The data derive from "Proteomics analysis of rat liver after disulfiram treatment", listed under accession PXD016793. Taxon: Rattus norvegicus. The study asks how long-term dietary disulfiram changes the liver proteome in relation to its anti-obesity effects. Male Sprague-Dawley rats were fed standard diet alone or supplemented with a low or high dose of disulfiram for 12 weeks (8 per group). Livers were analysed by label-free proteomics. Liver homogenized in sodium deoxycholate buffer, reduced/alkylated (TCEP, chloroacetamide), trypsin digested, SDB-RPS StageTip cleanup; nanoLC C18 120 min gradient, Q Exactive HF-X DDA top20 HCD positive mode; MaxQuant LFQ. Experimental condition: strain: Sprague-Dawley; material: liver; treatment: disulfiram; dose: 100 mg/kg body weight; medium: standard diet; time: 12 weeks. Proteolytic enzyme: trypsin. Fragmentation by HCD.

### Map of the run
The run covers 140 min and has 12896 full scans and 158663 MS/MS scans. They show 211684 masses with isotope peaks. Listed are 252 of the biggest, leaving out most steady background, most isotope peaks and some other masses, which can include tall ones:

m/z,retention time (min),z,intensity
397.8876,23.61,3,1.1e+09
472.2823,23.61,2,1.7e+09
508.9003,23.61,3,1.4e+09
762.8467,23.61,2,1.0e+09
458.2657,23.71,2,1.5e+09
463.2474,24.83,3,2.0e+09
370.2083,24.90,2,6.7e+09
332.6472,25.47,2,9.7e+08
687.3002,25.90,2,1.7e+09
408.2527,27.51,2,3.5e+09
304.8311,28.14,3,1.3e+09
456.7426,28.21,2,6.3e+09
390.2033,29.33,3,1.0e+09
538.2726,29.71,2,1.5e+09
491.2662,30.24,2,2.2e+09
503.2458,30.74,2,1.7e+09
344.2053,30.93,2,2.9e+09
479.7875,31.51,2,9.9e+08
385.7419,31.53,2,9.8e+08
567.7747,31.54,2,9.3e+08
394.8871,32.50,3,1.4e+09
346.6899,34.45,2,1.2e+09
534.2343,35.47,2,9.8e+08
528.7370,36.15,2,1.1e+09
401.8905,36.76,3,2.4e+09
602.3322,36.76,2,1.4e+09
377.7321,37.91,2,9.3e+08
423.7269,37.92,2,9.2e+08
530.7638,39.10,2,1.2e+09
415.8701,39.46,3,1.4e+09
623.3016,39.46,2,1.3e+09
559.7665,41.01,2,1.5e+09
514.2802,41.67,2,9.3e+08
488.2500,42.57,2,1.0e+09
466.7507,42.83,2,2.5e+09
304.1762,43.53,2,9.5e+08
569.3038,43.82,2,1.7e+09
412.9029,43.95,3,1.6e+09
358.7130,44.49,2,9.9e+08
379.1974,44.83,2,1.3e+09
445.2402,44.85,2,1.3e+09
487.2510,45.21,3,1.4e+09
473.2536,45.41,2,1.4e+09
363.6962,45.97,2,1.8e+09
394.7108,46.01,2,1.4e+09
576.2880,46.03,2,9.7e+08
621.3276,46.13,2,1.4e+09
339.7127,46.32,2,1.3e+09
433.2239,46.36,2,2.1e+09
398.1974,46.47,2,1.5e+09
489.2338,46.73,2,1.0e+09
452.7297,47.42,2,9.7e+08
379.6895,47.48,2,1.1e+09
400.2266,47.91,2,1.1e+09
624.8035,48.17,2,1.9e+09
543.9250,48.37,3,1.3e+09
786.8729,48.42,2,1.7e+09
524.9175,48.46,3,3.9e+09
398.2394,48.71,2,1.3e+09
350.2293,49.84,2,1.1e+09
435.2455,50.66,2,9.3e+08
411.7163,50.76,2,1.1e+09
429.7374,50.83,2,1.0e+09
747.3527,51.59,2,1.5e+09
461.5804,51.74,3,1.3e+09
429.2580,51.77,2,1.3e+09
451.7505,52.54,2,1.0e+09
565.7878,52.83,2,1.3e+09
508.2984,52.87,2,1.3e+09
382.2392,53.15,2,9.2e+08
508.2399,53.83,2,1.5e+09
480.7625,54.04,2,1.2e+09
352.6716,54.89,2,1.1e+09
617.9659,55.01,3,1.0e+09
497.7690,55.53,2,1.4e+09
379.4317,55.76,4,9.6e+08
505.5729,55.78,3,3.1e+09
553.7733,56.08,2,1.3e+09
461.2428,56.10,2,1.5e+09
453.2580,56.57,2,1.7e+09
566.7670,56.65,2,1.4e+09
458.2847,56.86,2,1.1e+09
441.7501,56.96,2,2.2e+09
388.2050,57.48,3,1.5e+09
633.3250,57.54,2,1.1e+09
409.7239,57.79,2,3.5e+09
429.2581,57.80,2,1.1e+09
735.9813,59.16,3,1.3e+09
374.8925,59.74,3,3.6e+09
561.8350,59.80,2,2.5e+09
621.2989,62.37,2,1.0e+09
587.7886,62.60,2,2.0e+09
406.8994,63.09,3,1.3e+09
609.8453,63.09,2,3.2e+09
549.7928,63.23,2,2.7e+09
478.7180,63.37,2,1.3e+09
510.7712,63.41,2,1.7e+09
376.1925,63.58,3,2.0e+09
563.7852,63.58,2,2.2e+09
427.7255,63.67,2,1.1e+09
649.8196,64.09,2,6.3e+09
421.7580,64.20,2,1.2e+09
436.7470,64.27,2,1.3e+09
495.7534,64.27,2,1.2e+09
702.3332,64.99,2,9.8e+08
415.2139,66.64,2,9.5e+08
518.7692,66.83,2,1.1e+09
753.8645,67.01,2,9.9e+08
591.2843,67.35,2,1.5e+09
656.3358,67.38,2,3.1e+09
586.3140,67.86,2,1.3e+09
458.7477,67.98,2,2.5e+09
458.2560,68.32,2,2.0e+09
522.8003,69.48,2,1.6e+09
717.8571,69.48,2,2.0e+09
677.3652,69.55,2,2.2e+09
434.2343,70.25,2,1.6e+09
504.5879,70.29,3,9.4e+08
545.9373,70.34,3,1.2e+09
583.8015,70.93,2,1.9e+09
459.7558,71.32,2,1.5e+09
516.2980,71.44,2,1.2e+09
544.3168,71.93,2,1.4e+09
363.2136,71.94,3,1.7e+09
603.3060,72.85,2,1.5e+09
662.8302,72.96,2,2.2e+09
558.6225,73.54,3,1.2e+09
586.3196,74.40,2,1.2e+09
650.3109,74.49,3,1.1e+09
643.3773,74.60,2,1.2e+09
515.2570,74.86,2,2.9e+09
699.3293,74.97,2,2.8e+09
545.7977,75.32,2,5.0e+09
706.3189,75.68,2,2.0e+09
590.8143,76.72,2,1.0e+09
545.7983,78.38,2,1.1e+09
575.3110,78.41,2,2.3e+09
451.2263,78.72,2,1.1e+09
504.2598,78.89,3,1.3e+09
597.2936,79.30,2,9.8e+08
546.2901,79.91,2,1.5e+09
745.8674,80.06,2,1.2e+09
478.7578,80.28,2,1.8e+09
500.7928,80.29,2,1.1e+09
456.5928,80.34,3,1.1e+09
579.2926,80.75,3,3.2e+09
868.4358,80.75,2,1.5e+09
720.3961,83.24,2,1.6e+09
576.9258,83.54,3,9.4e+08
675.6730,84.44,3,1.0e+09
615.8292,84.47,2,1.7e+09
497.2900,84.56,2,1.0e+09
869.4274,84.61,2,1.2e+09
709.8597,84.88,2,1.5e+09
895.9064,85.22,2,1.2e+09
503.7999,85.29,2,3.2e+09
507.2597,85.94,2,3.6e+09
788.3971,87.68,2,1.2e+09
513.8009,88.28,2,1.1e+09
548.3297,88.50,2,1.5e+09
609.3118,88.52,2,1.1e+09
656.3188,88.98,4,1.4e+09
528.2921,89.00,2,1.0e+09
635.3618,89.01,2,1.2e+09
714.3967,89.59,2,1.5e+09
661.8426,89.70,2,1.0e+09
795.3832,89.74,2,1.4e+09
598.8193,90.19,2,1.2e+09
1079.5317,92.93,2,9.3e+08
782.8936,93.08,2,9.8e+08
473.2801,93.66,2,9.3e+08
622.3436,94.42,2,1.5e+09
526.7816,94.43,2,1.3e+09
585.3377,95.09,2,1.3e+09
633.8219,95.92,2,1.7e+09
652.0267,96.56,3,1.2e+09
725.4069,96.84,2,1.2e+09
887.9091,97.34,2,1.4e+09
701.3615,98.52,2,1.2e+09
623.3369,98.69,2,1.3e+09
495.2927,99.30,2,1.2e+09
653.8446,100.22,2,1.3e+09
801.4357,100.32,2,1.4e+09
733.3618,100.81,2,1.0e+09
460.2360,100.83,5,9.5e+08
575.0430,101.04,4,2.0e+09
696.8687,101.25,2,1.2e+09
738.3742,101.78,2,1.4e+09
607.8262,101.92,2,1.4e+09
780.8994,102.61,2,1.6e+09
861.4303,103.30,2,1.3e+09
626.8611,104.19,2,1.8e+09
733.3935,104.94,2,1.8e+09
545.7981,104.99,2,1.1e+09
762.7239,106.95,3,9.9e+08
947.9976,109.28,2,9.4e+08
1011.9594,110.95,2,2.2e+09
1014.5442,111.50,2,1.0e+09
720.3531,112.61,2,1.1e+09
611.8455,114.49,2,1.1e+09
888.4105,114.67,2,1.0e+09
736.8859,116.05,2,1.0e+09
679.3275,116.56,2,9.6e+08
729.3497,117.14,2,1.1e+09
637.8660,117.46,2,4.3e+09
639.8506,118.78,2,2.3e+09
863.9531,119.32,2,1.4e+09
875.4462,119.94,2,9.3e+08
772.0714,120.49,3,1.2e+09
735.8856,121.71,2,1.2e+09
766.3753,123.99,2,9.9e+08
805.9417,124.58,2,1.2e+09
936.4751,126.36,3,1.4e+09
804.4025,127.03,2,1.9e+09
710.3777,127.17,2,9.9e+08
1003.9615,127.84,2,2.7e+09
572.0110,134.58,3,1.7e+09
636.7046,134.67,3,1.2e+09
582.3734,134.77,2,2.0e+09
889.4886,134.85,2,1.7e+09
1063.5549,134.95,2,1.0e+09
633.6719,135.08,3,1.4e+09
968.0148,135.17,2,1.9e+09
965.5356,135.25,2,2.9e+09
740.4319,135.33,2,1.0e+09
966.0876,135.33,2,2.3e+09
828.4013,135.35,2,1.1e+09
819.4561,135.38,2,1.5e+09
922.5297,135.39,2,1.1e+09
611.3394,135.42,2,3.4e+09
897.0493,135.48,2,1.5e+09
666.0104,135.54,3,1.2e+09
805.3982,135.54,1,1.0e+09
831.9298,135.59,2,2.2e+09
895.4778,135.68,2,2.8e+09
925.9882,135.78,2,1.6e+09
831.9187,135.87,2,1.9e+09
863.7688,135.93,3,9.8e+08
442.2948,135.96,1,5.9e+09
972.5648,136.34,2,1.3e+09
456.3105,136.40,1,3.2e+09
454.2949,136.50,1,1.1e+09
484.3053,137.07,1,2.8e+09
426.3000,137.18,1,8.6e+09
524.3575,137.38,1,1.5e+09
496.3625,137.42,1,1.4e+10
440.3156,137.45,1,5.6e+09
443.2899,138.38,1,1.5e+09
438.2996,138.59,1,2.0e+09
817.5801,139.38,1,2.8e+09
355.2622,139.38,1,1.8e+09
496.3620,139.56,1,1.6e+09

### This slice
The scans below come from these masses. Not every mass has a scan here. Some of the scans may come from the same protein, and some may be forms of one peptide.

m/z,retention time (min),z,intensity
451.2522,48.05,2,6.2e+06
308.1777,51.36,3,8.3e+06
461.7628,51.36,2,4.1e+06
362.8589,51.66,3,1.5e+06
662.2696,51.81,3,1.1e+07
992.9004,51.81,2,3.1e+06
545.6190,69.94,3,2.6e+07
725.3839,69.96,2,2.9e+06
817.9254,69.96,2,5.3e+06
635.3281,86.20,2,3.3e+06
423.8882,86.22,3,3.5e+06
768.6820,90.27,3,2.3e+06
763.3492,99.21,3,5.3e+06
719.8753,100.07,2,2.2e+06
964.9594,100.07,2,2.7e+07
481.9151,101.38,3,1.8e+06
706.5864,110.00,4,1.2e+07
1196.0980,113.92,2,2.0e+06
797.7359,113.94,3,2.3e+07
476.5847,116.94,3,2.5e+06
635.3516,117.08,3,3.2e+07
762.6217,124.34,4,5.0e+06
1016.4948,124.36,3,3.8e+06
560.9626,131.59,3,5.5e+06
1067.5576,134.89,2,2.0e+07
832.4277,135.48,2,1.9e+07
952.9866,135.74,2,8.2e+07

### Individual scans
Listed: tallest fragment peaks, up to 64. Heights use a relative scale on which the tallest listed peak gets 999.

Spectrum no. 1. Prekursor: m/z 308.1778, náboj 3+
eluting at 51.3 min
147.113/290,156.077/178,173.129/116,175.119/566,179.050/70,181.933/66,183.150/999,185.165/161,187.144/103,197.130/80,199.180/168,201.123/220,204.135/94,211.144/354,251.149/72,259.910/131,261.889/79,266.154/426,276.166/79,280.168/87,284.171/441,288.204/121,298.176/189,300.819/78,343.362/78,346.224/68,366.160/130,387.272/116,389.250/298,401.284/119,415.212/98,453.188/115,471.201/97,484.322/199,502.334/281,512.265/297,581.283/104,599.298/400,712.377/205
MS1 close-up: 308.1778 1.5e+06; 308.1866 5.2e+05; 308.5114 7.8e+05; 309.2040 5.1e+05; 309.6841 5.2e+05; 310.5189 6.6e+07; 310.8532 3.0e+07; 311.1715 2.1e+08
Potential peptides: {"IPLSPMHK": "very strong, 99%"}
Ion assignments:
147.113 y1
173.129 LS-CO internal
183.150 a2
201.123 LS internal
211.144 b2
280.168 PLS-H2O internal
284.171 y2
298.176 PLS internal
366.160 PMH internal
415.212 y3
453.188 SPMH internal
512.265 y4
581.283 y5-H2O
599.298 y5
712.377 y6

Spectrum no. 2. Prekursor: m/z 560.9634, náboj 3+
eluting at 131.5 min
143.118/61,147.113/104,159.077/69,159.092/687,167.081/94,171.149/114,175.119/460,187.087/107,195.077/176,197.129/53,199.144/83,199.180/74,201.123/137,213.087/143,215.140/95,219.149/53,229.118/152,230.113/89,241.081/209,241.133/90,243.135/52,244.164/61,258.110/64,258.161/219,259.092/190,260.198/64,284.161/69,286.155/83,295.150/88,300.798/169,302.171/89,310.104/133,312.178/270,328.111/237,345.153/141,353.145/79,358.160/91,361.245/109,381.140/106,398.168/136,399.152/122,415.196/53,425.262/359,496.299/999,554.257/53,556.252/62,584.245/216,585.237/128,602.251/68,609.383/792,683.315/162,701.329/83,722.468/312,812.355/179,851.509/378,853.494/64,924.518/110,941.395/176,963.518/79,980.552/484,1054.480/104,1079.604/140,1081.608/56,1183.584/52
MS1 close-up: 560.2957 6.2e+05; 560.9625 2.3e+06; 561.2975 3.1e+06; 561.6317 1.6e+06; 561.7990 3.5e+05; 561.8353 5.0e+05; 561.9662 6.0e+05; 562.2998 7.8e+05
Potential peptides: {"QESAWVEELLALHR": "very strong, 99%"}
Ion assignments:
159.077 SA internal
159.092 W immonium
175.119 y1
201.123 VE-CO internal
215.140 EL-CO internal
229.118 VE internal
230.113 a2
241.081 b2-NH3
243.135 EL internal
258.110 b2
258.161 WV-CO internal
259.092 EE internal
286.155 WV internal
295.150 y2-NH3
312.178 y2
328.111 b3-NH3
345.153 SAW internal
358.160 VEE internal
398.168 b4-H2O
399.152 b4-NH3
415.196 WVE internal
425.262 y3
496.299 y4
584.245 b5-H2O
602.251 b5
609.383 y5
683.315 b6-H2O
701.329 b6
722.468 y6
812.355 b7-H2O
851.509 y7
941.395 b8-H2O
963.518 y8-NH3
980.552 y8
1054.480 b9-H2O

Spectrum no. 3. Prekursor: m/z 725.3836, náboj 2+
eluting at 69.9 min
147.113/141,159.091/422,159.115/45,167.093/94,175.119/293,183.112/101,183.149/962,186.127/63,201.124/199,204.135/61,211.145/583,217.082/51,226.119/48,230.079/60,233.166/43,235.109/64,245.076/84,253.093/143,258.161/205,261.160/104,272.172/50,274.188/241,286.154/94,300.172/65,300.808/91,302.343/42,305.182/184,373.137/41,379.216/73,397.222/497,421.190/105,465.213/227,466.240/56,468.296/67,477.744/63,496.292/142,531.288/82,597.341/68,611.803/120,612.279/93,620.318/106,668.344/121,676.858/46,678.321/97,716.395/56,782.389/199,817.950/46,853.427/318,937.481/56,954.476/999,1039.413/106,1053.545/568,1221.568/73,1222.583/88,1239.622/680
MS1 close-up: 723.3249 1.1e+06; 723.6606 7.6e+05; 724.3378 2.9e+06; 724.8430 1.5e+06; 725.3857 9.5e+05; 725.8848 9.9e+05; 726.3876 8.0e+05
Potential peptides: {"PIWVTANHQEVR": "very strong, 99%"}
Ion assignments:
159.091 W immonium
175.119 y1
183.112 VT-H2O internal
183.149 a2
201.124 VT internal
211.145 b2
258.161 WV-CO internal
274.188 y2
286.154 WV internal
300.172 IW internal
379.216 b3-H2O
397.222 b3
468.296 a4
477.744 y8²⁺
496.292 b4
531.288 y4
597.341 b5
611.803 y10-NH3²⁺
620.318 y10²⁺
668.344 y5
676.858 y11²⁺
782.389 y6
853.427 y7
954.476 y8
1053.545 y9
1239.622 y10

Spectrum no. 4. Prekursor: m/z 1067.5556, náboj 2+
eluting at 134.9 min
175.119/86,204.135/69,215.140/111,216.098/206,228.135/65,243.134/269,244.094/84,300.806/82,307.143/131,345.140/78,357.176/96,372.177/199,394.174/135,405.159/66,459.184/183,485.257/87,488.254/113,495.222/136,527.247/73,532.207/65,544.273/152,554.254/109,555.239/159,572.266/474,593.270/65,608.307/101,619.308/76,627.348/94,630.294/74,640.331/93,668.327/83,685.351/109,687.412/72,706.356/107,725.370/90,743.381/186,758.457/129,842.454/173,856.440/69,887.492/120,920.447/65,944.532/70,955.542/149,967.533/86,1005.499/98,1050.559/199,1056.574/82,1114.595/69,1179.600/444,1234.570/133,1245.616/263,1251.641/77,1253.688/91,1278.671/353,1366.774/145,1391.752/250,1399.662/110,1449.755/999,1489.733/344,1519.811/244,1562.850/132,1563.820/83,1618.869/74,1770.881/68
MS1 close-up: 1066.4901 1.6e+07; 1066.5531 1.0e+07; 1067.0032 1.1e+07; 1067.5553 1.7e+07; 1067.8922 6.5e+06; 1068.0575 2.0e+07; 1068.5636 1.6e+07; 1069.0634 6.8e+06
Potential peptides: {"SQENLIPTHFFIVLTSC(+57.02)K": "very strong, 99%"}
Ion assignments:
216.098 b2
307.143 y2
345.140 b3
357.176 ENL internal
394.174 y3
459.184 b4
495.222 y4
544.273 a5
554.254 b5-H2O
555.239 b5-NH3
572.266 b5
608.307 y5
668.327 b6-NH3
685.351 b6
967.533 y8
1114.595 y9
1251.641 y10
1449.755 y12
1562.850 y13

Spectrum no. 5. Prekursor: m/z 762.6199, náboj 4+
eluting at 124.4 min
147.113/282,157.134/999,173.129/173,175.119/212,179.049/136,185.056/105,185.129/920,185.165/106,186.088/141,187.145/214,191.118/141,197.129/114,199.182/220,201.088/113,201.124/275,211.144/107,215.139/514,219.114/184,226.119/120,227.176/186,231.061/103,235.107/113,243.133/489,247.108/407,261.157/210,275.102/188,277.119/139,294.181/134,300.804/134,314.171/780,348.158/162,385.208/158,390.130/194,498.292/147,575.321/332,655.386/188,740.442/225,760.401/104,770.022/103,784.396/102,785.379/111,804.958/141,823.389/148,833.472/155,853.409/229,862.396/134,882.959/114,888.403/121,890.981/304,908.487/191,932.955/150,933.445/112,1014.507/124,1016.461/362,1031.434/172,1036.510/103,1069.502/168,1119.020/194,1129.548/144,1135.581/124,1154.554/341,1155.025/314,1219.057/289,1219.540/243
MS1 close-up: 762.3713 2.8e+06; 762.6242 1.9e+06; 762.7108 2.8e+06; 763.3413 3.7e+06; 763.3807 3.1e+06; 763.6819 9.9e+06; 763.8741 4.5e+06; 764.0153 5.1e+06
Potential peptides: {"ALELAIEAGAEDVREAEDEEEEKNLFK": "strong, 90%"}
Ion assignments:
147.113 y1
157.134 a2
185.129 b2
261.157 y4²⁺
294.181 y2
314.171 b3
385.208 AIEA internal
498.292 b5
770.022 y20³⁺
784.396 b15²⁺
932.955 y15²⁺
933.445 b18-NH3²⁺
1036.510 y8
1119.020 y19²⁺
1154.554 y20²⁺
1219.057 y21²⁺

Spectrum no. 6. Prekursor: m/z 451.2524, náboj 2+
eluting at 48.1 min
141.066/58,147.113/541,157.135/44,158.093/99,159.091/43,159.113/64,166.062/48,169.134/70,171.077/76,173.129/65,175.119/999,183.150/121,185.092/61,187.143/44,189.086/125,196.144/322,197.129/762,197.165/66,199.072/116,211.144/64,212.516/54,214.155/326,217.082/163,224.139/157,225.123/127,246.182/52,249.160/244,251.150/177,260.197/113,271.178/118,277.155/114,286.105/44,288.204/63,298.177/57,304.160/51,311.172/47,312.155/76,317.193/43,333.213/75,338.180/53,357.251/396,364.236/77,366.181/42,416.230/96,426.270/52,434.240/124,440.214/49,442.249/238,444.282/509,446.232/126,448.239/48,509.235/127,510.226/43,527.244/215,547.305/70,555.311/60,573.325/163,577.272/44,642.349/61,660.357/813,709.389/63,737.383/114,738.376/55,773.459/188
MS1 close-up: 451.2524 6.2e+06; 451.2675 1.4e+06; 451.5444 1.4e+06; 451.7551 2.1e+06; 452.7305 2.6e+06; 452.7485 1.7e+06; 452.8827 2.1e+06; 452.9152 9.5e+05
Potential peptides: {"QLSESPLK": "very strong, 99%"}
Ion assignments:
147.113 y1
183.150 PL-CO internal
185.092 SP internal
189.086 SE-CO internal
199.072 SE-H2O internal
211.144 PL internal
214.155 a2
217.082 SE internal
224.139 b2-H2O
225.123 b2-NH3
260.197 y2
298.177 SPL internal
311.172 b3-H2O
312.155 b3-NH3
357.251 y3
426.270 y4-H2O
440.214 b4-H2O
442.249 prec-H2O²⁺
444.282 y4
527.244 b5-H2O
555.311 y5-H2O
573.325 y5
642.349 y6-H2O
660.357 y6
737.383 b7-H2O

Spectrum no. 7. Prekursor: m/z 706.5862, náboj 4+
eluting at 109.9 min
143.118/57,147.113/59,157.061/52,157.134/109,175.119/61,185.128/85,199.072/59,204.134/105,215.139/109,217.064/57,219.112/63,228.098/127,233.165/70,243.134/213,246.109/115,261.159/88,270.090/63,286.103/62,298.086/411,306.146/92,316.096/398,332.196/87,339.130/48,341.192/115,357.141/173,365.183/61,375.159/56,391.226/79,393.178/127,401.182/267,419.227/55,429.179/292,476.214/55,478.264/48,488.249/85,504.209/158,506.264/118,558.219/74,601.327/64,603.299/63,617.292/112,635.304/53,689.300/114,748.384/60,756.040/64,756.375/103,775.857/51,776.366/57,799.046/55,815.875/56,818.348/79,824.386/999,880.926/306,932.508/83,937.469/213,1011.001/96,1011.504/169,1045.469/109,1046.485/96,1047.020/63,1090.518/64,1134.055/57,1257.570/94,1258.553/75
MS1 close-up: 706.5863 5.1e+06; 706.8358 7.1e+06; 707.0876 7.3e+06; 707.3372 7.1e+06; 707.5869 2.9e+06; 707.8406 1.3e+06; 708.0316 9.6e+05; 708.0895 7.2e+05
Potential peptides: {"C(+39.99)TALESSAFLLPHRPDNIESC(+57.02)THGK": "moderate, 70%"}
Ion assignments:
147.113 y1
157.134 AL-CO internal
185.128 AL internal
204.134 y2
215.139 LE-CO internal
217.064 a2
219.112 AF internal
228.098 SSA-H2O internal
233.165 FL-CO internal
243.134 LE internal
246.109 SSA internal
261.159 FL internal
298.086 b3-H2O
306.146 SAF internal
316.096 b3
332.196 AFL internal
341.192 y3
393.178 SSAF internal
401.182 a4
419.227 SAFL internal
429.179 b4
558.219 b5
603.299 PHRPD internal
689.300 y6
756.040 y20³⁺
756.375 y20³⁺ isotope
775.857 y13²⁺
799.046 y21³⁺
815.875 y14-NH3²⁺
818.348 y7
824.386 y14²⁺
880.926 y15²⁺
937.469 y16²⁺
1011.001 y17²⁺
1011.504 y17²⁺ isotope
1045.469 y9

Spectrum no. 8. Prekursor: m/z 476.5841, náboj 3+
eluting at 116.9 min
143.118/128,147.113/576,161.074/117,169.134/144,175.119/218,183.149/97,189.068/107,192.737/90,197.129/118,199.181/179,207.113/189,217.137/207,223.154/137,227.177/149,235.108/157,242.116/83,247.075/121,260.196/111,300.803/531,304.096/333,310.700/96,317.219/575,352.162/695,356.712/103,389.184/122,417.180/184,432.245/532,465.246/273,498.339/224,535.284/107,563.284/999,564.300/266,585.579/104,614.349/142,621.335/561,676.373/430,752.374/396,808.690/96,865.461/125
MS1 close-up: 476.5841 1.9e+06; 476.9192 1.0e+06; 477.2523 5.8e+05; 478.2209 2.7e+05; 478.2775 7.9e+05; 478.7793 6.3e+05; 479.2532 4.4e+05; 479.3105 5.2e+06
Potential peptides: {"VDHIVGMLMDGLK": "very strong, 99%"}
Ion assignments:
147.113 y1
161.074 GM-CO internal
189.068 GM internal
247.075 MD internal
260.196 y2
304.096 MDG internal
317.219 y3
352.162 b3
417.180 LMDG internal
432.245 y4
465.246 b4
563.284 y5
621.335 b6
676.373 y6
752.374 b7
865.461 b8

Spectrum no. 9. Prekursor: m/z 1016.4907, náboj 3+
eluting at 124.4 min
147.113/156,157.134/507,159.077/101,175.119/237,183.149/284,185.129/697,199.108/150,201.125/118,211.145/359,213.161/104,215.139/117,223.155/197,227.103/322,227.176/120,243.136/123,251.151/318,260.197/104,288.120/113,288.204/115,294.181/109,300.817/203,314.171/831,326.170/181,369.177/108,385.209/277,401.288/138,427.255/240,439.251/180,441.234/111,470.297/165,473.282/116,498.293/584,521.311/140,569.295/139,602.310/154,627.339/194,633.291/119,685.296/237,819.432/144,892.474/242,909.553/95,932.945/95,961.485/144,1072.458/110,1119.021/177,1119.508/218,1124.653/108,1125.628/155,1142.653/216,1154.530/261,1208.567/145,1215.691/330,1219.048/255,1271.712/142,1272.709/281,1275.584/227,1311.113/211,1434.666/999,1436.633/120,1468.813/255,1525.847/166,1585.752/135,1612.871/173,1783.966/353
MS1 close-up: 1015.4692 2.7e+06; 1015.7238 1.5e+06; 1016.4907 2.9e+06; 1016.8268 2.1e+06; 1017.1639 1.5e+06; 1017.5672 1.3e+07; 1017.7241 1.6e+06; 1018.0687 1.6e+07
The same neutral mass as scan 5, in a different charge state and at about the same time. Recurring here: scan 5's b3, b5, y1, y2, y15²⁺, y19²⁺, y20²⁺ and y21²⁺.
Potential peptides: {"ALELAIEAGAEDVREAEDEEEEKNLFK": "strong, 90%"}
Ion assignments:
147.113 y1
157.134 a2
185.129 b2
294.181 y2
314.171 b3
385.209 AIEA internal
427.255 b4
470.297 a5
498.293 b5
521.311 y4
932.945 y15²⁺
1119.021 y19²⁺
1154.530 y20²⁺
1219.048 y21²⁺
1275.584 y22²⁺
1311.113 y23²⁺

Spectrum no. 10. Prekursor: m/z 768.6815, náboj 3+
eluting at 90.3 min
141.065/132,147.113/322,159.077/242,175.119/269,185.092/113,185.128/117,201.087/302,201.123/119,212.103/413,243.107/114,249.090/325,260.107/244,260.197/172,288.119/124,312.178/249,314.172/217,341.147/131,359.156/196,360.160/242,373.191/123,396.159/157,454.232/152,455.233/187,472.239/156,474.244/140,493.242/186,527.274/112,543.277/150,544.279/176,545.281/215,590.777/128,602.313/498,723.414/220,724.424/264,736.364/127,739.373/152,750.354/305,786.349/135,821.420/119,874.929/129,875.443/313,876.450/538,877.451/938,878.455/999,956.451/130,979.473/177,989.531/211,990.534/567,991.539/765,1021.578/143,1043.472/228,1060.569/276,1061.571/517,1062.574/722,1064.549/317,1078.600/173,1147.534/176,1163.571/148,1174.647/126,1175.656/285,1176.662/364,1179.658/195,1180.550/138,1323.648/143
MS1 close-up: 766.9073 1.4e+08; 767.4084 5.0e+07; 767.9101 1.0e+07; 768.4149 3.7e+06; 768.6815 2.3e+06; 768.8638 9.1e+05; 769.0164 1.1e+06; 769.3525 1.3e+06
Potential peptides: {"M(+15.99)TFC(+57.02)PDNVDDLQLHPTQEK": "strong, 90%"}
Ion assignments:
147.113 y1
185.092 b2-CH4SO
249.090 b2
396.159 b3
602.313 y5
739.373 y6
874.929 y15²⁺
1323.648 y11

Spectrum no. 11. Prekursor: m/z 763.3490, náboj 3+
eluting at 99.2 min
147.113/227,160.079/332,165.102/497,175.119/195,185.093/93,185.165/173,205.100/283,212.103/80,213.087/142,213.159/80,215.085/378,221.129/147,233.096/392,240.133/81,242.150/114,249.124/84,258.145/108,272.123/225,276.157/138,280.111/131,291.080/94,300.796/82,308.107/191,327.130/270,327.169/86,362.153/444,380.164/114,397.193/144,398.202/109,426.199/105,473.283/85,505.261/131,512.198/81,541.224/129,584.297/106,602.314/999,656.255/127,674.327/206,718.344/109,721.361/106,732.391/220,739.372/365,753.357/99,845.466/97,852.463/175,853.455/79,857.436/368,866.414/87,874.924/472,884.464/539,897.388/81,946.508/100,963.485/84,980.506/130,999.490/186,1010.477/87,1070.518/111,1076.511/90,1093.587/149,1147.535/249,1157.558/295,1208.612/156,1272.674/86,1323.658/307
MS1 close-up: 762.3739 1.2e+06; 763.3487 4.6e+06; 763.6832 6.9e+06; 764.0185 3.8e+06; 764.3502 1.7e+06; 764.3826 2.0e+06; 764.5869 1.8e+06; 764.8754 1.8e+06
Relative to scan 10, the neutral mass is about 16.00 Da lighter. Recurring here: scan 10's y1, y5, y6, y11 and y15²⁺. Shifted by that mass: scan 10's b2 to 233.096, b3 to 380.164.
Potential peptides: {"MTFC(+57.02)PDNVDDLQLHPTQEK": "very strong, 99%"}
Ion assignments:
147.113 y1
185.093 PD-CO internal
205.100 a2
213.087 PD internal
215.085 b2-H2O
221.129 TF-CO internal
233.096 b2
242.150 LQ internal
249.124 TF internal
258.145 y2-H2O
276.157 y2
280.111 FC(+57.02)-CO internal
308.107 FC(+57.02) internal
327.130 PDN internal
327.169 PTQ internal
362.153 b3-H2O
380.164 b3
426.199 PDNV internal
505.261 y4
541.224 PDNVD internal
584.297 y5-H2O
602.314 y5
656.255 PDNVDD internal
721.361 y6-H2O
739.372 y6
852.463 y7
866.414 y15-NH3²⁺
874.924 y15²⁺
963.485 y8-NH3
980.506 y8
1093.587 y9
1208.612 y10
1323.658 y11

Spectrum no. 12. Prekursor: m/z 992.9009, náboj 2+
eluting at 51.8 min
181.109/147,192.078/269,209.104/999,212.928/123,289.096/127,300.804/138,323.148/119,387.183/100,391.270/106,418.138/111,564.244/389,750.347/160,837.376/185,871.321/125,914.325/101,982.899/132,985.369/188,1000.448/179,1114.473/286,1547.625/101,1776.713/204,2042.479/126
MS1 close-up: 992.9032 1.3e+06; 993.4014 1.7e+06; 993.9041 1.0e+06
Potential peptides: {"AHNDC(+57.02)C(+57.02)INYSSVC(+57.02)QEK": "very strong, 99%"}
Ion assignments:
181.109 a2
209.104 b2
289.096 C(+57.02)Q internal
323.148 b3
387.183 y3-NH3
418.138 C(+57.02)QE internal
564.244 y4
750.347 y6
837.376 y7
871.321 b7
985.369 b8
1000.448 y8
1114.473 y9
1547.625 y12
1776.713 y14

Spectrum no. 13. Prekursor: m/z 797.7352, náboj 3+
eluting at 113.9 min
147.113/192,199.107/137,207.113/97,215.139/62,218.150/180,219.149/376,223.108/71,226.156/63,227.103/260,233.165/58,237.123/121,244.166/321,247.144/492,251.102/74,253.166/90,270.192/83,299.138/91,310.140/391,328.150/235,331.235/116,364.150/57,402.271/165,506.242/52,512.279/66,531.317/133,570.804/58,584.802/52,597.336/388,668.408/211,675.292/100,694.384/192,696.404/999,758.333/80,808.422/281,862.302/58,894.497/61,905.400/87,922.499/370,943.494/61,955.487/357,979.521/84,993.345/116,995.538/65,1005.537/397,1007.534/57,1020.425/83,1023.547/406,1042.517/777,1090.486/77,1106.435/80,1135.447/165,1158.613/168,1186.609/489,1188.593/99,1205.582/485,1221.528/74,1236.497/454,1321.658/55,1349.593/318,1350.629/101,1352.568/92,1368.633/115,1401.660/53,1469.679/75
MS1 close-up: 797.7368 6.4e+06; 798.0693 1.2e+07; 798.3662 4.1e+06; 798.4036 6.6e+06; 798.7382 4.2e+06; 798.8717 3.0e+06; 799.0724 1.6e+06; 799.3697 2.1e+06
Potential peptides: {"LRPTEVPETYYSFNYEALAK": "very strong, 99%"}
Ion assignments:
147.113 y1
199.107 PT internal
218.150 y2
223.108 YS-CO internal
227.103 PE internal
251.102 YS internal
253.166 b2-NH3
270.192 b2
310.140 PTE-H2O internal
328.150 PTE internal
331.235 y3
364.150 YEA internal
402.271 y4
512.279 b9²⁺
531.317 y5
584.802 b10-H2O²⁺
597.336 b5
668.408 a6
694.384 y6
696.404 b6
808.422 y7
922.499 b8
955.487 y8
1005.537 b9-H2O
1023.547 b9
1042.517 y9
1158.613 a10
1186.609 b10
1205.582 y10
1350.629 y11-H2O
Probable second peptide in the scan: VFITDDFHDMMPK/2 at m/z 798.37, with y2 244.166, b2 247.144, y4 506.242, y6 758.333, y7 905.400, y8 1020.425, b9 1090.486, y9 1135.447, b10 1221.528, y10 1236.497, y11 1349.593, b11 1352.568

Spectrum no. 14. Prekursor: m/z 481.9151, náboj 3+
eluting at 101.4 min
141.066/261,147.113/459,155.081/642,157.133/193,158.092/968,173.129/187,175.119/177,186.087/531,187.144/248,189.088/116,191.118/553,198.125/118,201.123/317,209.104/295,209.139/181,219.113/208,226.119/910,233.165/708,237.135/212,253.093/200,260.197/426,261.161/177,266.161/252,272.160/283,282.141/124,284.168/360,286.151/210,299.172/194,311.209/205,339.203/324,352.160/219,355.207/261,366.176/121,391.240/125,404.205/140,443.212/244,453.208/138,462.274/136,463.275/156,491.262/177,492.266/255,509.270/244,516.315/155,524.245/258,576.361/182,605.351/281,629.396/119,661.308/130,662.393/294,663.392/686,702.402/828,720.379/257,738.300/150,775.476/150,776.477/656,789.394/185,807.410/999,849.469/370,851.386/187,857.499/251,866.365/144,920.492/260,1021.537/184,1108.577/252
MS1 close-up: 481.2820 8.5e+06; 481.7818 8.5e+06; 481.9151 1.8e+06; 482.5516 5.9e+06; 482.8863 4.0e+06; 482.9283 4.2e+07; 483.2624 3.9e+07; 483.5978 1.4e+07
Compared with scan 8, the neutral mass is about 15.99 Da heavier. Recurring here: that scan's b3, y1 and y2.
Potential peptides: {"VDHIVGM(+15.99)LMDGLK": "weak, 60%", "VDHIVGMLM(+15.99)DGLK": "very weak, 30%"}
Ion assignments (top candidate):
147.113 y1
260.197 y2
282.141 y5²⁺
352.160 b3
Probable second peptide in the scan: NALSLAMLK/2 at m/z 480.78, with b2 186.087, b3 299.172, y3 391.240, y4 462.274, y6 662.393, y7 775.476

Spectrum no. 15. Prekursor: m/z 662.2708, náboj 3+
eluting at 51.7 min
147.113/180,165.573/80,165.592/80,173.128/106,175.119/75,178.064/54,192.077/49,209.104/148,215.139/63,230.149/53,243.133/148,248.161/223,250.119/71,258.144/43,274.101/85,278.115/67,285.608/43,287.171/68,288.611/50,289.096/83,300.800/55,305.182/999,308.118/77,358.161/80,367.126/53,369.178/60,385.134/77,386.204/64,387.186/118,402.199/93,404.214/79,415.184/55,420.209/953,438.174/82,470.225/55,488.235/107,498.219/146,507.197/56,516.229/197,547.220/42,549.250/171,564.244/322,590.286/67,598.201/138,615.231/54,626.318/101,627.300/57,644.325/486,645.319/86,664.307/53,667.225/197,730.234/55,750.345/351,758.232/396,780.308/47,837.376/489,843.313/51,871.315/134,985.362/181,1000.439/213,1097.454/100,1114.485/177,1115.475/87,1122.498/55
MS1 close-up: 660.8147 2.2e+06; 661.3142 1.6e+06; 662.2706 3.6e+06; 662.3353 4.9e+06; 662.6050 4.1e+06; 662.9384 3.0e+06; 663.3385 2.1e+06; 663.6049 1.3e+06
The same neutral mass as scan 12, at another charge and at about the same time. Recurring here: that scan's b2, b7, b8, y4, y6, y7, y8 and y9.
Potential peptides: {"AHNDC(+57.02)C(+57.02)INYSSVC(+57.02)QEK": "very strong, 99%"}
Ion assignments:
147.113 y1
209.104 b2
258.144 y2-H2O
386.204 y3-H2O
387.186 y3-NH3
404.214 y3
438.174 b4
547.220 y4-NH3
564.244 y4
598.201 b5
730.234 a6
750.345 y6
758.232 b6
837.376 y7
871.315 b7
985.362 b8
1000.439 y8
1097.454 y9-NH3
1114.485 y9

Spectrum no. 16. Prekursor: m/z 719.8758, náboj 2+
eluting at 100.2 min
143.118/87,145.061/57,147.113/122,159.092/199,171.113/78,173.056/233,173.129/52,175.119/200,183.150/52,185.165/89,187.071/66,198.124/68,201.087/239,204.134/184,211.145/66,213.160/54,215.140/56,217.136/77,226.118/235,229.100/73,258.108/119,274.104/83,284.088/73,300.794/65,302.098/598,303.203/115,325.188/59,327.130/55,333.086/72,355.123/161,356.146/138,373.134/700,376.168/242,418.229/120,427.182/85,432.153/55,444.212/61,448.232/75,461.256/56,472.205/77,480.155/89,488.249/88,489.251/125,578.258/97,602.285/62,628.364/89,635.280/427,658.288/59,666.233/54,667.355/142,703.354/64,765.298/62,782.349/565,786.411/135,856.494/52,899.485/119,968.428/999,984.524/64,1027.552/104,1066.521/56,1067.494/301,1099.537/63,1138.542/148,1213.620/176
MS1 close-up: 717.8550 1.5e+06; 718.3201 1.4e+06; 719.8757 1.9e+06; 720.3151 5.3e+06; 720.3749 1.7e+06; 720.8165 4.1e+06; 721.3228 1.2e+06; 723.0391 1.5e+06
Potential peptides: {"PQWQLALNPSER": "strong, 90%"}
Ion assignments:
159.092 W immonium
175.119 y1
198.124 a2
226.118 b2
488.249 y4
602.285 y5
786.411 y7
899.485 y8
1027.552 y9
1213.620 y10

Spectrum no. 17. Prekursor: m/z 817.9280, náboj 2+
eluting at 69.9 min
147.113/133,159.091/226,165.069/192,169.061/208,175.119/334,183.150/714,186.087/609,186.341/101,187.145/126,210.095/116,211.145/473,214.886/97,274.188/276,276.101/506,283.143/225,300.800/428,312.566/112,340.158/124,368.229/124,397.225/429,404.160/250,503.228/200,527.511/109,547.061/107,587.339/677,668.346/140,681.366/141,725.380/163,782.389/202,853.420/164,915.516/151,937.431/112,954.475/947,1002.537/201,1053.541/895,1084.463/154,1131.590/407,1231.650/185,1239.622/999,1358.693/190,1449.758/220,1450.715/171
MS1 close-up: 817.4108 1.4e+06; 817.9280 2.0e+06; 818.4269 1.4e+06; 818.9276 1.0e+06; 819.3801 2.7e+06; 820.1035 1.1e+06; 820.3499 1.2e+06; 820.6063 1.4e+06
Compared with scan 3, this peptide measures about 185.09 Da heavier. The two peak together, so the shorter may have broken off the longer in the ion source. Recurring here: that scan's y1, y2, y5, y6, y7, y8, y9 and y10. Moved by the same mass: scan 3's b4 to 681.366 (b6 here).
Potential peptides: {"GQPIWVTANHQEVR": "very strong, 99%"}
Ion assignments:
159.091 W immonium
169.061 b2-NH3
175.119 y1
183.150 PI-CO internal
186.087 b2
211.145 PI internal
274.188 y2
283.143 b3
397.225 PIW internal
668.346 y5
681.366 b6
725.380 y12²⁺
782.389 y6
853.420 y7
954.475 y8
1053.541 y9
1239.622 y10
1449.758 y12
Probable second peptide in the scan: M(+15.99)QQVESSLQPETLK/2 at m/z 817.41, with y1 147.113, b2 276.101, b3 404.160, b4 503.228, y5 587.339, y8 915.516, y10 1131.590

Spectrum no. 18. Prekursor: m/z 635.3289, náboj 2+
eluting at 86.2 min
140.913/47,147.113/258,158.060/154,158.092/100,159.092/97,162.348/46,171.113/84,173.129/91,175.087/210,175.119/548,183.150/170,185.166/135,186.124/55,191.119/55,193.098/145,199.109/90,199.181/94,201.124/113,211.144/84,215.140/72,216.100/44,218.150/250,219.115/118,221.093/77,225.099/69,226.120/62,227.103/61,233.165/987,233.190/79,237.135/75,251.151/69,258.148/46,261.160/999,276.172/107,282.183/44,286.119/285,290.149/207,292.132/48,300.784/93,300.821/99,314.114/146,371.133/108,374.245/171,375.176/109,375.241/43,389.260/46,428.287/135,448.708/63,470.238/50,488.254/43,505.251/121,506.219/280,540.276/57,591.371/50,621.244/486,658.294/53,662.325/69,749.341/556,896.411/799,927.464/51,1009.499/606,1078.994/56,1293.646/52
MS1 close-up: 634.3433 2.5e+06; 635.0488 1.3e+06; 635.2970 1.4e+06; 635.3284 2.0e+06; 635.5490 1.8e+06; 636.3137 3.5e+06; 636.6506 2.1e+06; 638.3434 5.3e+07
Potential peptides: {"FLLFKDESDR": "very strong, 99%"}
Ion assignments:
158.092 y1-NH3
175.119 y1
233.165 a2
261.160 b2
276.172 FK internal
290.149 y2
374.245 b3
375.176 y6²⁺
448.708 y7²⁺
505.251 y8²⁺
506.219 y4
621.244 y5
749.341 y6
896.411 y7
1009.499 y8

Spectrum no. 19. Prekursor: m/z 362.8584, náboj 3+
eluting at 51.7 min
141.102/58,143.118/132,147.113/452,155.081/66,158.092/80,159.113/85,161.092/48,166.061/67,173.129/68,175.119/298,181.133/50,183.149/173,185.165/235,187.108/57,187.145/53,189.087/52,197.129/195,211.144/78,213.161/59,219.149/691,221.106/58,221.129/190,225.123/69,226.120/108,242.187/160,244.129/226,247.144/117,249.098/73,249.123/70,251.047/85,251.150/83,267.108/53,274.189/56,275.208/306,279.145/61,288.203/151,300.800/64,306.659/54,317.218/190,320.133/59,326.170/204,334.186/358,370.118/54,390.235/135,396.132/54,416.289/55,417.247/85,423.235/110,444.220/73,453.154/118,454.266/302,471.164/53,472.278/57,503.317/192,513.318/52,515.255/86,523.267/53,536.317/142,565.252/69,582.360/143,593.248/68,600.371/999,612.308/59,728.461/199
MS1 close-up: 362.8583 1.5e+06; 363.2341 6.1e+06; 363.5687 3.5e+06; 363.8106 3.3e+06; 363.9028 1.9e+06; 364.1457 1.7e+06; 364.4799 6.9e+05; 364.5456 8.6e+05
Potential peptides: {"EHM(+15.99)GLSVGIK": "strong, 90%"}
Ion assignments:
147.113 y1
159.113 y3²⁺
242.187 y2-H2O
249.098 b2-H2O
267.108 b2
317.218 y3
396.132 b3-H2O
416.289 y4
453.154 b4-H2O
471.164 b4
503.317 y5

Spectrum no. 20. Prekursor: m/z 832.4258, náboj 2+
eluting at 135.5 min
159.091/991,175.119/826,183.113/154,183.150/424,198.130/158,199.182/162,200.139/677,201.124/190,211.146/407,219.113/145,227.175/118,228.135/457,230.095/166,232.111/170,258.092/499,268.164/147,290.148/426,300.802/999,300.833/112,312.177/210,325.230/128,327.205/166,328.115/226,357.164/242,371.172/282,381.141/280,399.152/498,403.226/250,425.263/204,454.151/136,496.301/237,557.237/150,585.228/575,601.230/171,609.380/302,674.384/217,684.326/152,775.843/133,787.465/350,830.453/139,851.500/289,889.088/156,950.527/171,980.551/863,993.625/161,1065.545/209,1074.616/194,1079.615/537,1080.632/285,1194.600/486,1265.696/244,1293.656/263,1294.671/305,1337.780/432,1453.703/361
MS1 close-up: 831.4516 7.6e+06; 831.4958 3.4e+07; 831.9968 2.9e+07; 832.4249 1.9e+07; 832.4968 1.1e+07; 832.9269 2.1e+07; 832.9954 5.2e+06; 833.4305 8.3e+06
Compared with scan 2, the neutral mass is about 17.03 Da lighter. Recurring here: that scan's y1, y2, y3, y4, y5, y7 and y8. Shifted by that mass: scan 2's b5 to 585.228.
Potential peptides: {"(-17.03)-QESAWVEELLALHR": "very strong, 99%"}
Ion assignments:
159.091 W immonium
175.119 y1
312.177 y2
328.115 b3
381.141 b4-H2O
399.152 b4
425.263 y3
496.301 y4
557.237 a5
585.228 b5
609.380 y5
851.500 y7
980.551 y8
1079.615 y9
1265.696 y10

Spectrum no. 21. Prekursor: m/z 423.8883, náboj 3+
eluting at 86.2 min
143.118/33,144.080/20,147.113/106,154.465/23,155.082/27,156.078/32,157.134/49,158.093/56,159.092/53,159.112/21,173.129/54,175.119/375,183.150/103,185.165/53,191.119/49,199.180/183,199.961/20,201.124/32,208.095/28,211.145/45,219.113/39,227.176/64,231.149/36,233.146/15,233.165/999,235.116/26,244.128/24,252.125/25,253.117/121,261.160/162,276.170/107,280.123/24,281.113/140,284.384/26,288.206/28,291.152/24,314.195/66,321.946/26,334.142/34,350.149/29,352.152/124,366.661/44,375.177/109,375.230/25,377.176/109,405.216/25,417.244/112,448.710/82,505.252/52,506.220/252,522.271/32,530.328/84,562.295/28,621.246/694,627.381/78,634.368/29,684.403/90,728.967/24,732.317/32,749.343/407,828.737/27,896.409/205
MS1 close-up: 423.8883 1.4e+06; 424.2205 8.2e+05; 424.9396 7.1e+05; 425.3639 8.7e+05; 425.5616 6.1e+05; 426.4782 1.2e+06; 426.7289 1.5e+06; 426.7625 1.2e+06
The same neutral mass as scan 18, at another charge and at about the same time. Recurring here: scan 18's y1, y4, y5, y6, y6²⁺, y7, y7²⁺ and y8²⁺.
Potential peptides: {"FLLFKDESDR": "very strong, 99%"}
Ion assignments:
158.093 y1-NH3
175.119 y1
199.180 LL-CO internal
227.176 LL internal
233.165 a2
244.128 KD internal
261.160 b2
276.170 FK internal
366.661 y6-NH3²⁺
375.177 y6²⁺
377.176 y3
448.710 y7²⁺
505.252 y8²⁺
506.220 y4
621.246 y5
732.317 y6-NH3
749.343 y6
896.409 y7

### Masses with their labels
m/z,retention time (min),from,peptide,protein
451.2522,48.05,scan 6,QLSESPLK,Enpp1
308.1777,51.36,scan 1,IPLSPMHK,Enpp1
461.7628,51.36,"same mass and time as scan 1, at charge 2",IPLSPMHK,Enpp1
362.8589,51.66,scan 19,EHM(+15.99)GLSVGIK,Lipc
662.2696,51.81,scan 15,AHNDC(+57.02)C(+57.02)INYSSVC(+57.02)QEK,Enpp1
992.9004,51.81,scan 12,AHNDC(+57.02)C(+57.02)INYSSVC(+57.02)QEK,Enpp1
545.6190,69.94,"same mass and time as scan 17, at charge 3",GQPIWVTANHQEVR,Enpp1
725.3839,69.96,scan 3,PIWVTANHQEVR,Enpp1
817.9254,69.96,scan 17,GQPIWVTANHQEVR,Enpp1
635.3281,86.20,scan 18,FLLFKDESDR,Lipc
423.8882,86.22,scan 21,FLLFKDESDR,Lipc
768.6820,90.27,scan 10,M(+15.99)TFC(+57.02)PDNVDDLQLHPTQEK,Lipc
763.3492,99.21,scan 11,MTFC(+57.02)PDNVDDLQLHPTQEK,Lipc
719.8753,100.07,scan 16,PQWQLALNPSER,Enpp1
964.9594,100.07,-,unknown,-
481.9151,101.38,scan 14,VDHIVGM(+15.99)LMDGLK (site uncertain),Enpp1
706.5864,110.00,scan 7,C(+39.99)TALESSAFLLPHRPDNIESC(+57.02)THGK (uncertain),"Enpp1, if the peptide is right"
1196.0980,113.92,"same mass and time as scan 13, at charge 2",LRPTEVPETYYSFNYEALAK,Enpp1
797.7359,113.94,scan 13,LRPTEVPETYYSFNYEALAK,Enpp1
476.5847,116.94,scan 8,VDHIVGMLMDGLK,Enpp1
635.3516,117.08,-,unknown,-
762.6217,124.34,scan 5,ALELAIEAGAEDVREAEDEEEEKNLFK,Taco1
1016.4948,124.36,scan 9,ALELAIEAGAEDVREAEDEEEEKNLFK,Taco1
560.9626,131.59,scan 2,QESAWVEELLALHR,Enpp1
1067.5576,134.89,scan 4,SQENLIPTHFFIVLTSC(+57.02)K,Enpp1
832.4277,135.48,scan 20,(-17.03)-QESAWVEELLALHR,Enpp1
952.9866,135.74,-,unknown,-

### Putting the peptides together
- Scans 1, 2, 3, 4, 6, 8, 12, 13, 14, 15, 16, 17 and 20: 10 peptides of Ectonucleotide pyrophosphatase/phosphodiesterase family member 1 (Enpp1, Q924C3). These scans cover residues 154-169, 285-298, 378-390, 439-458, 498-509, 699-706, 803-828 and 854-867 of its 906 residues. Scan 7 may belong here too.
- Scans 10, 11, 18, 19 and 21: 3 peptides of Hepatic triacylglycerol lipase (Lipc, P07867). These scans cover residues 51-60, 227-236 and 465-483 of its 494 residues.